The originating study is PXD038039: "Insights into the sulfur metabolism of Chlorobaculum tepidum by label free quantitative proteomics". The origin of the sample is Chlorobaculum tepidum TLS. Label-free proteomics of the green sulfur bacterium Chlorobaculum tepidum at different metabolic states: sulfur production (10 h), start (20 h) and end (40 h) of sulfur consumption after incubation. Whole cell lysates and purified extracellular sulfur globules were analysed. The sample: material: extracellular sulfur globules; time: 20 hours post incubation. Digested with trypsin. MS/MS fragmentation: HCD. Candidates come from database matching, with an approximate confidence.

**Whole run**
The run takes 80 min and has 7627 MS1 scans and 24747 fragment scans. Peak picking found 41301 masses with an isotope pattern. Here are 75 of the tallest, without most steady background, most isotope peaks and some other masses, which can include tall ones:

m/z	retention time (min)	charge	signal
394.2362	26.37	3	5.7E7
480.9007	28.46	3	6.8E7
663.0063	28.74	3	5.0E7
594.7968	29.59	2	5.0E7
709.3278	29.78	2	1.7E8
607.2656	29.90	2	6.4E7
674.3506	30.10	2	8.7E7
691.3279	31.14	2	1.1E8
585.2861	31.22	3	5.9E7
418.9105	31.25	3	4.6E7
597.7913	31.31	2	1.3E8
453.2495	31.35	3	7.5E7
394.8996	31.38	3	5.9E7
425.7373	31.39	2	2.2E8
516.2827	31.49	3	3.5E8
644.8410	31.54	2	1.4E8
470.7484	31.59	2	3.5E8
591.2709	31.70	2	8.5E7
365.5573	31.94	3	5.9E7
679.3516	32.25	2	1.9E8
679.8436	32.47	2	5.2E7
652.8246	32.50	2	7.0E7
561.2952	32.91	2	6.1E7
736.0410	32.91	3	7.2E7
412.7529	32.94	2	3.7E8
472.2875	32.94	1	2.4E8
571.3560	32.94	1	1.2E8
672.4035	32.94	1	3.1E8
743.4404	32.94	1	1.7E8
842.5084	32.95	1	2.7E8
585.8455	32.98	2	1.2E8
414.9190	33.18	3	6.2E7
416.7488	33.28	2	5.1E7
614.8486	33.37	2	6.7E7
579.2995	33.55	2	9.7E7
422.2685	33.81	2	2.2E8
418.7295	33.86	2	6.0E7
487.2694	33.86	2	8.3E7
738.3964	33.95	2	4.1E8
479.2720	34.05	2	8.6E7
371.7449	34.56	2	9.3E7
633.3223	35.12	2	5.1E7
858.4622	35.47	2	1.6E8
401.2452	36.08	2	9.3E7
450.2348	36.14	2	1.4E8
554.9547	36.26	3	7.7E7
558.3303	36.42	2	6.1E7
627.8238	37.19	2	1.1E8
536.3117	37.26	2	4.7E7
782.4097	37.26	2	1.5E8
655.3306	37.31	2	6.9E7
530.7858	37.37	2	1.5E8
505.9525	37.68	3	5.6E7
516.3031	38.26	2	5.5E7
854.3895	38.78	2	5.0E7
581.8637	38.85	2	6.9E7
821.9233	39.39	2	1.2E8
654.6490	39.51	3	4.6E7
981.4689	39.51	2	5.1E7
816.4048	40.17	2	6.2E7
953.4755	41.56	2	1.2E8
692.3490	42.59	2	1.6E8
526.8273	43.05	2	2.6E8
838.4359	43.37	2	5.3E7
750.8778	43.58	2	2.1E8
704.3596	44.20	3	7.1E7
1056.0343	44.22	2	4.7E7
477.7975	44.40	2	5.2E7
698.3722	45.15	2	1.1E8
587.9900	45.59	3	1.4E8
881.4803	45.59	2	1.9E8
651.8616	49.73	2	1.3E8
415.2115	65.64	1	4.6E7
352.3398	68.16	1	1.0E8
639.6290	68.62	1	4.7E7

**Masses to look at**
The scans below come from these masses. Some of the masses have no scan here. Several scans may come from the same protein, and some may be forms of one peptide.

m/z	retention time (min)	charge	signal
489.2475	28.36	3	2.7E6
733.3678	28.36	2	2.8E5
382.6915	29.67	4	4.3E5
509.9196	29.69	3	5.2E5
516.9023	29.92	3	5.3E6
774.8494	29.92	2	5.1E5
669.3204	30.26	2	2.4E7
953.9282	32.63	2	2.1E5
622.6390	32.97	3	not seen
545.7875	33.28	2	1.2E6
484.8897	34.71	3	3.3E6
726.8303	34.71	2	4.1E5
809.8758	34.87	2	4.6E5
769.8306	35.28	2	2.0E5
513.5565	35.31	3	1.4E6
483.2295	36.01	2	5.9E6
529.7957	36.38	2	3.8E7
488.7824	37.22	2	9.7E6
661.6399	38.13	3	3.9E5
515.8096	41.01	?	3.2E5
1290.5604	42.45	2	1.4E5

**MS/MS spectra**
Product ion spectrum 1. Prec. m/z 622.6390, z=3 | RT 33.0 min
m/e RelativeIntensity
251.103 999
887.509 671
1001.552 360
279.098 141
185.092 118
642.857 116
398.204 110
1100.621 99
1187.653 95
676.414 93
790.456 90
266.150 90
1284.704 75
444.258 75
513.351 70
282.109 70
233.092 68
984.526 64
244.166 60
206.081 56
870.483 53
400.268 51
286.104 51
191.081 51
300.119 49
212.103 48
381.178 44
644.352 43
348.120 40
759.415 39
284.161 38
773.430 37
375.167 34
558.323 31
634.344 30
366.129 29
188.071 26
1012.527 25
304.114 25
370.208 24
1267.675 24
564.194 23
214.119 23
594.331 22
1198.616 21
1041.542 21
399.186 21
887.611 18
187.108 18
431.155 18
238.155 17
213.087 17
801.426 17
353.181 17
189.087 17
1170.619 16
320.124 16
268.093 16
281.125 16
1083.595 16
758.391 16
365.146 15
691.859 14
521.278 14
Peak annotations:
244.166  y(2)
400.268  y(3)
513.351  y(4)
676.414  y(5)
790.456  y(6)
887.509  y(7)
444.258  y(7)++
1001.552  y(8)
1100.621  y(9)
1187.653  y(10)
594.331  y(10)++
1284.704  y(11)
642.857  y(11)++
279.098  b(2)
366.129  b(3)
773.430  y(6)-NH3
870.483  y(7)-NH3
984.526  y(8)-NH3
1083.595  y(9)-NH3
1170.619  y(10)-NH3
1267.675  y(11)-NH3
634.344  y(11)-NH3++
691.859  y(12)-NH3++
348.120  b(3)-H2O
564.194  b(5)-H2O
251.103  a(2)
185.092  internal PS
187.108  internal SV
189.087  internal ST
212.103  internal NP
213.087  internal DP
214.119  internal VN
266.150  internal PSV-H2O
282.109  internal DPS-H2O
284.161  internal PSV
286.104  internal STD-H2O
300.119  internal DPS
304.114  internal STD
375.167  internal PNY
398.204  internal PSVN
399.186  internal DPSV
644.352  internal PNYIR
Hits: {"DYSTDPSVNPNYIRPK": "99%"}
From: Adenylylsulfate reductase, alpha subunit (apsA, Q8KE27)

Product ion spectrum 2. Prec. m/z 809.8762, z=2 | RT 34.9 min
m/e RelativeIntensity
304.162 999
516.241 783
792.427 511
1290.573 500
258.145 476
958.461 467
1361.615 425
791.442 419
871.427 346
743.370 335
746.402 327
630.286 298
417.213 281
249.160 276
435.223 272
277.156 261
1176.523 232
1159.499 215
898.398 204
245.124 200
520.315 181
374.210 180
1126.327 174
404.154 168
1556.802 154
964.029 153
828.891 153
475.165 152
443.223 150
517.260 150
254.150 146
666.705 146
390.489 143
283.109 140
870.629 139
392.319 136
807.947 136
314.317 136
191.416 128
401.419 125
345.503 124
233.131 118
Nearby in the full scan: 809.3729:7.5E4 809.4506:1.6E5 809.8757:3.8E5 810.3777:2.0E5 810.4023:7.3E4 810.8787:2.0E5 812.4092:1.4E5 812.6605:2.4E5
Peak annotations:
304.162  y(2)
516.241  y(4)
630.286  y(5)
743.370  y(6)
871.427  y(7)
958.461  y(8)
1176.523  y(9)
1290.573  y(10)
1361.615  y(11)
258.145  b(3)
443.223  b(5)
1159.499  y(9)-NH3
404.154  internal ANW[+31.9898]
Hits: {"SAVANW[+31.9898]SQLNPDER": "90%"}
From: Large ribosomal subunit protein uL22 (rplV, Q8KAH7)

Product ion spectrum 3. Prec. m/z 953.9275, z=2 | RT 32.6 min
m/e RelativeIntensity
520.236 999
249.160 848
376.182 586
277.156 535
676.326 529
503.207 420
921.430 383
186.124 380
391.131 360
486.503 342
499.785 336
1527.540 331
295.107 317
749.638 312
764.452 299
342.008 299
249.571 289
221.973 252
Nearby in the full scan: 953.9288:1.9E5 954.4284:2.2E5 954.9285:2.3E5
Peak annotations:
376.182  y(3)
676.326  y(7)
921.430  y(10)
277.156  b(2)
520.236  b(4)
503.207  b(4)-NH3
249.160  a(2)
186.124  internal GK
Hits: {"IYNEM[+15.9949]ATFSSAGVSGKND": "90%"}
From: Nicotinate-nucleotide--dimethylbenzimidazole phosphoribosyltransferase (cobT, Q8KDU8)

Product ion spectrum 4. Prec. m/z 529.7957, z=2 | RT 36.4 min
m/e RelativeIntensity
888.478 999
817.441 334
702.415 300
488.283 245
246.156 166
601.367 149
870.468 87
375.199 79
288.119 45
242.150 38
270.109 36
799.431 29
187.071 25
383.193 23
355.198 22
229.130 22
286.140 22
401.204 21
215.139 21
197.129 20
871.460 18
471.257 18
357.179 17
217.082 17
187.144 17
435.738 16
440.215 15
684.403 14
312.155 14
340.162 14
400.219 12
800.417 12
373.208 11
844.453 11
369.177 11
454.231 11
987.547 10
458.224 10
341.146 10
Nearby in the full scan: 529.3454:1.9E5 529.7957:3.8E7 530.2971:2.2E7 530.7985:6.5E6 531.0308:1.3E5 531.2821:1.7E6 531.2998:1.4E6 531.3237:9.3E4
Peak annotations:
246.156  y(2)
375.199  y(3)
488.283  y(4)
601.367  y(5)
702.415  y(6)
817.441  y(7)
888.478  y(8)
987.547  y(9)
242.150  b(3)
357.179  b(4)
458.224  b(5)
229.130  y(2)-NH3
471.257  y(4)-NH3
799.431  y(7)-H2O
800.417  y(7)-NH3
400.219  y(7)-H2O++
870.468  y(8)-H2O
871.460  y(8)-NH3
435.738  y(8)-H2O++
440.215  b(5)-H2O
187.071  internal AD
187.144  internal TI-CO
197.129  internal TI-H2O
215.139  internal TI
217.082  internal DT
270.109  internal ADT-H2O
286.140  internal VAD
288.119  internal ADT
401.204  internal ADTI
Hits: {"AVADTILEAR": "99%"}
From: Small ribosomal subunit protein uS2 (rpsB, Q8KBK6)

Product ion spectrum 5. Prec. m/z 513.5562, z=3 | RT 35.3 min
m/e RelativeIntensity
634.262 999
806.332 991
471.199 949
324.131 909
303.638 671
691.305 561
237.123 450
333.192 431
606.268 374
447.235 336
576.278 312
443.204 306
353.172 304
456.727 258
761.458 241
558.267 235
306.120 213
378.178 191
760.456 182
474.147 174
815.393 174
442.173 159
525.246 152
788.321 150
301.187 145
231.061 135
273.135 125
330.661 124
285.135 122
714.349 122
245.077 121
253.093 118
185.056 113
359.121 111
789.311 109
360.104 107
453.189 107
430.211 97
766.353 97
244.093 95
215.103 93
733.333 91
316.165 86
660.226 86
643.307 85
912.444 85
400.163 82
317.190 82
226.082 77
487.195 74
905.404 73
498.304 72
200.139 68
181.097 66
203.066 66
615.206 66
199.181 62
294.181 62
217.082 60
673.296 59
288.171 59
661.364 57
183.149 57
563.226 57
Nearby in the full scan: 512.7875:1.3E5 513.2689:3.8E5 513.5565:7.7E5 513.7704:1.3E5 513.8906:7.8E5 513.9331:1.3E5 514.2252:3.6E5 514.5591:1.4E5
Peak annotations:
333.192  y(2)
447.235  y(3)
576.278  y(4)
691.305  y(5)
806.332  y(6)
905.404  y(7)
324.131  b(3)
471.199  b(4)
634.262  b(5)
733.333  b(6)
316.165  y(2)-NH3
430.211  y(3)-NH3
558.267  y(4)-H2O
673.296  y(5)-H2O
788.321  y(6)-H2O
789.311  y(6)-NH3
306.120  b(3)-H2O
453.189  b(4)-H2O
443.204  a(4)
606.268  a(5)
203.066  internal DD-CO
215.103  internal VD
217.082  internal DE-CO
226.082  internal EN-H2O
231.061  internal DD
244.093  internal EN
245.077  internal DE
253.093  internal DH
285.135  internal HF
359.121  internal DEN
360.104  internal DDE
400.163  internal DHF
474.147  internal DDEN
563.226  internal DHFY
Hits: {"ADHFYVDDENWK": "99%"}
From: Adenylylsulfate reductase, alpha subunit (apsA, Q8KE27)
Probable second peptide in the scan: LPTAYGEFK (2+, m/z 513.27): y(2) 294.181, y(5) 643.307, y(6) 714.349, y(7) 815.393, y(8) 912.444

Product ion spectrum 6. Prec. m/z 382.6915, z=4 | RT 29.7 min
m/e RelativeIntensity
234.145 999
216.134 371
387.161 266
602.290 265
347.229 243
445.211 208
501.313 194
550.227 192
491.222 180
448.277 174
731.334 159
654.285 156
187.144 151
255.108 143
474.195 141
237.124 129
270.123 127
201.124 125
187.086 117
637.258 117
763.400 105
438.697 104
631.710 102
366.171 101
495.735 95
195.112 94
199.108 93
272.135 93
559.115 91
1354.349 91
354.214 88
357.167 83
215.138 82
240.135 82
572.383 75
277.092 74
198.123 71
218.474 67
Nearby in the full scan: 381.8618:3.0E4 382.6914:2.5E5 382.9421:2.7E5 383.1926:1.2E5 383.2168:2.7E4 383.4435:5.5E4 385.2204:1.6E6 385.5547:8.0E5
Peak annotations:
234.145  y(2)
347.229  y(3)
448.277  y(4)
763.400  y(6)
550.227  b(4)
637.258  b(5)
216.134  y(2)-H2O
438.697  b(7)-H2O++
387.161  internal DRD
474.195  internal DRDS
Hits: {"YDRDSKEWTLSK": "99%"}
From: Adenylylsulfate reductase, alpha subunit (apsA, Q8KE27)

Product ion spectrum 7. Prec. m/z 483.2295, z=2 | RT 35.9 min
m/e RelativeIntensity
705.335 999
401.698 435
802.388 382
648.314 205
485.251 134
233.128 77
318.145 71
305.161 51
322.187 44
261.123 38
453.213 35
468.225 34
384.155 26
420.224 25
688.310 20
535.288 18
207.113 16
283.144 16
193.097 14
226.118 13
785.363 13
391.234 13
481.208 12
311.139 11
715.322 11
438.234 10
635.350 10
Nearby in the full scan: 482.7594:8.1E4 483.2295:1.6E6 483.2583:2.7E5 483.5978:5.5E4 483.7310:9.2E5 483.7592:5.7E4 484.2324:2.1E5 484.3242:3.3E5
Peak annotations:
322.187  y(2)
485.251  y(3)
648.314  y(4)
705.335  y(5)
802.388  y(6)
401.698  y(6)++
261.123  b(2)
318.145  b(3)
481.208  b(4)
305.161  y(2)-NH3
468.225  y(3)-NH3
688.310  y(5)-NH3
785.363  y(6)-NH3
233.128  a(2)
453.213  a(4)
283.144  internal YF-CO
311.139  internal YF
384.155  internal GYY
Hits: {"YPGYYFR": "99%"}
From: Adenylylsulfate reductase, alpha subunit (apsA, Q8KE27)

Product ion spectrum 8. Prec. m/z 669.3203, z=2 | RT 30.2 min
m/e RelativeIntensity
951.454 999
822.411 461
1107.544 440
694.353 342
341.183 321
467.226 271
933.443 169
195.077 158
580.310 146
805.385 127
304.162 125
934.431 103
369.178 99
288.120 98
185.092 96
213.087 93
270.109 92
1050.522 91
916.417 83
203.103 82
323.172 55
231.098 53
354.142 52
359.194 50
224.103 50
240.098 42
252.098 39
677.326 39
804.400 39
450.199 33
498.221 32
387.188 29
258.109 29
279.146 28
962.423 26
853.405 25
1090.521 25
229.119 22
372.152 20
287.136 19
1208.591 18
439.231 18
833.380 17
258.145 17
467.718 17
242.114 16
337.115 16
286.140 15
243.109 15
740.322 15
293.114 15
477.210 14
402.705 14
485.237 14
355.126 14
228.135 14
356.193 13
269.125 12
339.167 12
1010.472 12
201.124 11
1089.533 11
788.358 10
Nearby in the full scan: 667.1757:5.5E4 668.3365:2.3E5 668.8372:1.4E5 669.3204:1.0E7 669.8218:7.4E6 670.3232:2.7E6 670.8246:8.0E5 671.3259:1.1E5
Peak annotations:
304.162  y(2)
467.226  y(3)
580.310  y(4)
694.353  y(5)
822.411  y(6)
951.454  y(7)
1050.522  y(8)
1107.544  y(9)
1208.591  y(10)
231.098  b(2)
288.120  b(3)
387.188  b(4)
287.136  y(2)-NH3
450.199  y(3)-NH3
677.326  y(5)-NH3
339.167  y(5)-NH3++
804.400  y(6)-H2O
805.385  y(6)-NH3
402.705  y(6)-H2O++
933.443  y(7)-H2O
934.431  y(7)-NH3
467.718  y(7)-NH3++
1089.533  y(9)-H2O
1090.521  y(9)-NH3
213.087  b(2)-H2O
270.109  b(3)-H2O
369.178  b(4)-H2O
498.221  b(5)-H2O
740.322  b(7)-H2O
853.405  b(8)-H2O
203.103  a(2)
359.194  a(4)
201.124  internal VE-CO
228.135  internal NL
229.119  internal VE
240.098  internal EQ-H2O
243.109  internal QN
258.109  internal EQ
258.145  internal TGV
286.140  internal GVE
293.114  internal YE
354.142  internal EQN-H2O
356.193  internal QNL
372.152  internal EQN
485.237  internal EQNL
Hits: {"ETGVEQNLYER": "99%"}
From: Adenylylsulfate reductase, alpha subunit (apsA, Q8KE27)

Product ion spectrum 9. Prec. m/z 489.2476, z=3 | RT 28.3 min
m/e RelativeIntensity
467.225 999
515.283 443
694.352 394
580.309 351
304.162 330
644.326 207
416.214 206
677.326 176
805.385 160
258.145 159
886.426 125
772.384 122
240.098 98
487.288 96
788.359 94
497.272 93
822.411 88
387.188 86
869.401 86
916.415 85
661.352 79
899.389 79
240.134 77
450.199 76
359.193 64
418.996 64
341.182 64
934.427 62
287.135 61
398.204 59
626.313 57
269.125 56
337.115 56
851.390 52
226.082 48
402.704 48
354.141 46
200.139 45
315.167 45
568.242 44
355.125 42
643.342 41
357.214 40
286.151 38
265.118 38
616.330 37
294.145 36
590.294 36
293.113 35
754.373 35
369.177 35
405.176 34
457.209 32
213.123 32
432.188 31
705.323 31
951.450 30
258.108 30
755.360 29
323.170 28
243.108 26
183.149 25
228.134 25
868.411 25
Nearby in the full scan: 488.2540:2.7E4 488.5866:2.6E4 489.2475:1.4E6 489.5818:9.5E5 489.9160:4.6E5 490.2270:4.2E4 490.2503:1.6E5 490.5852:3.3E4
Against scan 8, this peptide measures about 128.09 Da heavier. Shared peaks include that scan's y(2), y(3), y(4), y(5), y(6) and y(7). Moved by the same mass: scan 8's b(2) to 359.193 (b(3) here), b(3) to 416.214 (b(4) here), b(4) to 515.283 (b(5) here).
Peak annotations:
304.162  y(2)
467.225  y(3)
580.309  y(4)
694.352  y(5)
822.411  y(6)
951.450  y(7)
258.145  b(2)
359.193  b(3)
416.214  b(4)
515.283  b(5)
644.326  b(6)
772.384  b(7)
886.426  b(8)
286.151  y(2)-H2O
287.135  y(2)-NH3
450.199  y(3)-NH3
677.326  y(5)-NH3
805.385  y(6)-NH3
402.704  y(6)-H2O++
934.427  y(7)-NH3
240.134  b(2)-H2O
341.182  b(3)-H2O
398.204  b(4)-H2O
497.272  b(5)-H2O
626.313  b(6)-H2O
754.373  b(7)-H2O
755.360  b(7)-NH3
868.411  b(8)-H2O
869.401  b(8)-NH3
487.288  a(5)
616.330  a(6)
200.139  internal NL-CO
228.134  internal NL
240.098  internal EQ-H2O
243.108  internal QN
258.108  internal EQ
265.118  internal YE-CO
293.113  internal YE
387.188  internal ETGV
Hits: {"KETGVEQNLYER": "99%"}
From: Adenylylsulfate reductase, alpha subunit (apsA, Q8KE27)

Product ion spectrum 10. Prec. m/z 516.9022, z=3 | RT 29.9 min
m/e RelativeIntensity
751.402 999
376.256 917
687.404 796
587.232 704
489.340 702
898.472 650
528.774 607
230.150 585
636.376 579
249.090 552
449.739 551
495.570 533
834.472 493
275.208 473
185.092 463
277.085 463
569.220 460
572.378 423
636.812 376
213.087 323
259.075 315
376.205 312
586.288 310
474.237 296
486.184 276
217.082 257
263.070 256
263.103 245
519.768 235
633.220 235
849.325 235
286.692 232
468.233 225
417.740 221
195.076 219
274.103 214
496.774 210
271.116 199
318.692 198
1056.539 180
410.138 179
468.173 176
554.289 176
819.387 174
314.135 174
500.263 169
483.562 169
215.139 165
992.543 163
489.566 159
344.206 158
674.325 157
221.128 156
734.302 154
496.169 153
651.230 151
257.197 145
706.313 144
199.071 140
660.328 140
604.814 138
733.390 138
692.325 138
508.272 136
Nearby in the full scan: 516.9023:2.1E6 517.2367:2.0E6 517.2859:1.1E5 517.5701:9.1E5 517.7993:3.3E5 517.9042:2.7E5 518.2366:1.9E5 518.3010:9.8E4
Peak annotations:
275.208  y(2)
376.256  y(3)
489.340  y(4)
636.376  y(5)
318.692  y(5)++
751.402  y(6)
376.205  y(6)++
898.472  y(7)
449.739  y(7)++
500.263  y(8)++
1056.539  y(9)
528.774  y(9)++
586.288  y(10)++
636.812  y(11)++
277.085  b(2)
651.230  b(6)
257.197  y(2)-H2O
572.378  y(5)-CH4SO
286.692  y(5)-CH4SO++
687.404  y(6)-CH4SO
733.390  y(6)-H2O
344.206  y(6)-CH4SO++
834.472  y(7)-CH4SO
417.740  y(7)-CH4SO++
992.543  y(9)-CH4SO
496.774  y(9)-CH4SO++
519.768  y(9)-H2O++
554.289  y(10)-CH4SO++
604.814  y(11)-CH4SO++
692.325  y(12)-H2O++
213.087  b(2)-CH4SO
259.075  b(2)-H2O
314.135  b(3)-CH4SO
486.184  b(5)-CH4SO
587.232  b(6)-CH4SO
633.220  b(6)-H2O
734.302  b(7)-CH4SO
849.325  b(8)-CH4SO
249.090  a(2)
495.570  parent-CH4SO+++
199.071  internal TD-H2O
215.139  internal IT
217.082  internal TD
230.150  internal TK
263.070  internal DM[+15.9949]
263.103  internal FD
274.103  internal TDG
410.138  internal FDM[+15.9949]
Hits: {"M[+15.9949]ETDGTFDM[+15.9949]ITKK": "99%"}
From: Small ribosomal subunit protein uS2 (rpsB, Q8KBK6)

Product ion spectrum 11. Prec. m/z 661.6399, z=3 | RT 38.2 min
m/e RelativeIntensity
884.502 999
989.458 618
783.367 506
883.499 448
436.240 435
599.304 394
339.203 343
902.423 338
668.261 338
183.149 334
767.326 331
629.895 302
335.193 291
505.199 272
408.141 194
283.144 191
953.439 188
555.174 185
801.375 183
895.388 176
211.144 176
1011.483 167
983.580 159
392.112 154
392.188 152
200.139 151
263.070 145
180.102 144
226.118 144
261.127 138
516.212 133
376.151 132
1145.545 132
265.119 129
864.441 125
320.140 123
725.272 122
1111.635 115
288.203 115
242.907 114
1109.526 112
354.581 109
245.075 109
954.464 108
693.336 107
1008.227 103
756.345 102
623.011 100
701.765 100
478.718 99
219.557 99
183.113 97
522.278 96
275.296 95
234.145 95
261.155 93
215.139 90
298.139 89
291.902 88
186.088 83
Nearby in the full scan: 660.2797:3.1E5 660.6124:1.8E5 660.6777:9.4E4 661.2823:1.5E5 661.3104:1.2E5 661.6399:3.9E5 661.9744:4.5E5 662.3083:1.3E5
Peak annotations:
234.145  y(2)
335.193  y(3)
436.240  y(4)
599.304  y(5)
801.375  y(6)
902.423  y(7)
989.458  y(8)
1145.545  y(10)
261.127  b(2)
376.151  b(3)
505.199  b(4)
668.261  b(5)
767.326  b(6)
895.388  b(8)
783.367  y(6)-H2O
392.188  y(6)-H2O++
392.112  internal M[+15.9949]DE
408.141  internal DEY
555.174  internal M[+15.9949]DEY
Hits: {"IM[+15.9949]DEYVAGVSTW[+15.9949]YTTSK": "90%"}
From: Adenylylsulfate reductase, alpha subunit (apsA, Q8KE27)

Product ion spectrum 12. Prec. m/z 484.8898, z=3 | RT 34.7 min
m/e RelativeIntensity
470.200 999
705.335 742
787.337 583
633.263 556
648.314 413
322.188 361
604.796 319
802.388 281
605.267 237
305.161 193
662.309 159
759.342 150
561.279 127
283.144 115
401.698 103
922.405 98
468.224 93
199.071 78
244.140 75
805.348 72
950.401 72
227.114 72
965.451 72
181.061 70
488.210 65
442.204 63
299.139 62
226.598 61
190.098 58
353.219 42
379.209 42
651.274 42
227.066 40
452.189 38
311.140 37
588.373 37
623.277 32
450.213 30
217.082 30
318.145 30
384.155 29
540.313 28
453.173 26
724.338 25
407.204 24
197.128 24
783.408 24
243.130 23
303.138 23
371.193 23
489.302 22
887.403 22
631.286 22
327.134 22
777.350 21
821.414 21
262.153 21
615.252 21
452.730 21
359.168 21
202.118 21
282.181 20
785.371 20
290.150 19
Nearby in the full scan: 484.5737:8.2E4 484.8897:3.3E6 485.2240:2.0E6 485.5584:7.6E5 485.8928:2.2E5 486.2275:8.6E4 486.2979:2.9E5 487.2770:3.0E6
Relative to scan 7, the neutral mass is about 487.20 Da heavier. Shared peaks include that scan's y(2), y(4), y(5), y(6) and y(6)++. Moved by the same mass: scan 7's b(3) to 805.348 (b(7) here).
Peak annotations:
322.188  y(2)
243.130  y(3)++
648.314  y(4)
705.335  y(5)
802.388  y(6)
401.698  y(6)++
965.451  y(7)
561.279  y(8)++
604.796  y(9)++
662.309  y(10)++
488.210  b(4)
651.274  b(5)
805.348  b(7)
305.161  y(2)-NH3
468.224  y(3)-NH3
631.286  y(4)-NH3
227.066  b(2)-H2O
470.200  b(4)-H2O
633.263  b(5)-H2O
787.337  b(7)-H2O
950.401  b(8)-H2O
217.082  a(2)
623.277  a(5)
777.350  a(7)
244.140  internal SR
283.144  internal YF-CO
299.139  internal YY-CO
311.140  internal YF
318.145  internal YPG
327.134  internal YY
359.168  internal DSR
384.155  internal GYY
407.204  internal SRY
Hits: {"EDSRYPGYYFR": "99%"}
From: Adenylylsulfate reductase, alpha subunit (apsA, Q8KE27)

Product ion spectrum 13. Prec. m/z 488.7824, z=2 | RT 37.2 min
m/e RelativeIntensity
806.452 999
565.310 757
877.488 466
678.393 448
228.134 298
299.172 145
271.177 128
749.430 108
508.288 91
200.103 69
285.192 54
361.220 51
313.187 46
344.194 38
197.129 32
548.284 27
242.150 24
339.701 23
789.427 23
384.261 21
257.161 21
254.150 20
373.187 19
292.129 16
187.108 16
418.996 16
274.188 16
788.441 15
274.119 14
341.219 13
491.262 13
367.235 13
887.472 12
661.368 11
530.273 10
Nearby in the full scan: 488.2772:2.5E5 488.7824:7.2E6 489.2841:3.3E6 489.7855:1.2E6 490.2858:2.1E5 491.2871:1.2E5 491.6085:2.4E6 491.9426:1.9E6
Peak annotations:
274.188  y(2)
361.220  y(3)
508.288  y(4)
565.310  y(5)
678.393  y(6)
339.701  y(6)++
749.430  y(7)
806.452  y(8)
877.488  y(9)
228.134  b(3)
299.172  b(4)
257.161  y(2)-NH3
344.194  y(3)-NH3
491.262  y(4)-NH3
548.284  y(5)-NH3
661.368  y(6)-NH3
788.441  y(8)-H2O
789.427  y(8)-NH3
271.177  a(4)
187.108  internal SV
200.103  internal AGA
242.150  internal GAI
274.119  internal GFS-H2O
292.129  internal GFS
313.187  internal AGAI
Hits: {"VAGAIGFSVR": "99%"}
From: Adenylylsulfate reductase, alpha subunit (apsA, Q8KE27)

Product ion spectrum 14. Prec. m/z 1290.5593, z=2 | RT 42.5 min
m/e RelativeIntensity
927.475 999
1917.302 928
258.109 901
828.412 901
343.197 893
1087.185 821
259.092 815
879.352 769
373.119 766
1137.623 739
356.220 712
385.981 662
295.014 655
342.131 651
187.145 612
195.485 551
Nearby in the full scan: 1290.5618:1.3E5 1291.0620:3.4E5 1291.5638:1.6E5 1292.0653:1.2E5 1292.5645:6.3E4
Peak annotations:
343.197  b(3)
828.412  b(7)
927.475  b(8)
187.145  a(2)
Hits: {"TLQVEQEVLAEM[+15.9949]DEAAEEETAND": "60%"}
From: Small ribosomal subunit protein uS2 (rpsB, Q8KBK6), if the peptide is right

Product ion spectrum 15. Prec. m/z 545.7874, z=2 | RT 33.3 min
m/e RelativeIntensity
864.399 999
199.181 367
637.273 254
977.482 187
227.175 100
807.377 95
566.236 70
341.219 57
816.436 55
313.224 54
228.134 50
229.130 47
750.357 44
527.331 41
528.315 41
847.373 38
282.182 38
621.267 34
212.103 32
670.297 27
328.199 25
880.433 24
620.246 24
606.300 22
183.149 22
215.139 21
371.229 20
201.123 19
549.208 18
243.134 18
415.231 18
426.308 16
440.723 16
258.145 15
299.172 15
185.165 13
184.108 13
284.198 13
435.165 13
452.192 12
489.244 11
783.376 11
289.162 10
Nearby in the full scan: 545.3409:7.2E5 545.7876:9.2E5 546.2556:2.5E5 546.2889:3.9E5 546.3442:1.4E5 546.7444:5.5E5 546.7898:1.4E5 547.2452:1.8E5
Peak annotations:
289.162  y(2)
452.192  y(3)
566.236  y(4)
637.273  y(5)
750.357  y(6)
807.377  y(7)
864.399  y(8)
977.482  y(9)
489.244  y(9)++
227.175  b(2)
284.198  b(3)
341.219  b(4)
435.165  y(3)-NH3
549.208  y(4)-NH3
620.246  y(5)-NH3
847.373  y(8)-NH3
199.181  a(2)
313.224  a(4)
228.134  internal LGG
299.172  internal IAN
Hits: {"ILGGIANM[+31.9898]NR": "90%"}
From: Small ribosomal subunit protein uS2 (rpsB, Q8KBK6)

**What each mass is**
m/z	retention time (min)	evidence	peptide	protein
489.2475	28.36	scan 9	KETGVEQNLYER	apsA
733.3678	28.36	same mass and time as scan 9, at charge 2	KETGVEQNLYER	apsA
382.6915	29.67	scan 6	YDRDSKEWTLSK	apsA
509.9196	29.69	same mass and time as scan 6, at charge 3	YDRDSKEWTLSK	apsA
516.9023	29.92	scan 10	M[+15.9949]ETDGTFDM[+15.9949]ITKK	rpsB
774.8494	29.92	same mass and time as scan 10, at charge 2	M[+15.9949]ETDGTFDM[+15.9949]ITKK	rpsB
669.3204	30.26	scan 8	ETGVEQNLYER	apsA
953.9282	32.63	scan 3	IYNEM[+15.9949]ATFSSAGVSGKND	cobT
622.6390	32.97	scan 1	DYSTDPSVNPNYIRPK	apsA
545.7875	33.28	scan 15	ILGGIANM[+31.9898]NR	rpsB
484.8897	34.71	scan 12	EDSRYPGYYFR	apsA
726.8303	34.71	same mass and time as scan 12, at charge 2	EDSRYPGYYFR	apsA
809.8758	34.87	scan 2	SAVANW[+31.9898]SQLNPDER	rplV
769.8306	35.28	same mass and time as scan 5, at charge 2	ADHFYVDDENWK	apsA
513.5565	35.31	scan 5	ADHFYVDDENWK	apsA
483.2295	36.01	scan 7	YPGYYFR	apsA
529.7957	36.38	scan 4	AVADTILEAR	rpsB
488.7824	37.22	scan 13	VAGAIGFSVR	apsA
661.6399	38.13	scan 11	IM[+15.9949]DEYVAGVSTW[+15.9949]YTTSK	apsA
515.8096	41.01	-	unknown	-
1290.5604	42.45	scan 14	TLQVEQEVLAEM[+15.9949]DEAAEEETAND (uncertain)	rpsB, if the peptide is right

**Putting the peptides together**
- Scans 1, 5, 6, 7, 8, 9, 11, 12 and 13: 9 peptides of Adenylylsulfate reductase, alpha subunit (apsA, Q8KE27). These scans cover residues 178-189, 205-214, 517-532, 541-557, 609-631 and 638-649 of its 658 residues.
- Scans 4, 10 and 15: 3 peptides of Small ribosomal subunit protein uS2 (rpsB, Q8KBK6). These scans cover residues 121-133, 148-157 and 217-226 of its 249 residues. Scan 14 may belong here too.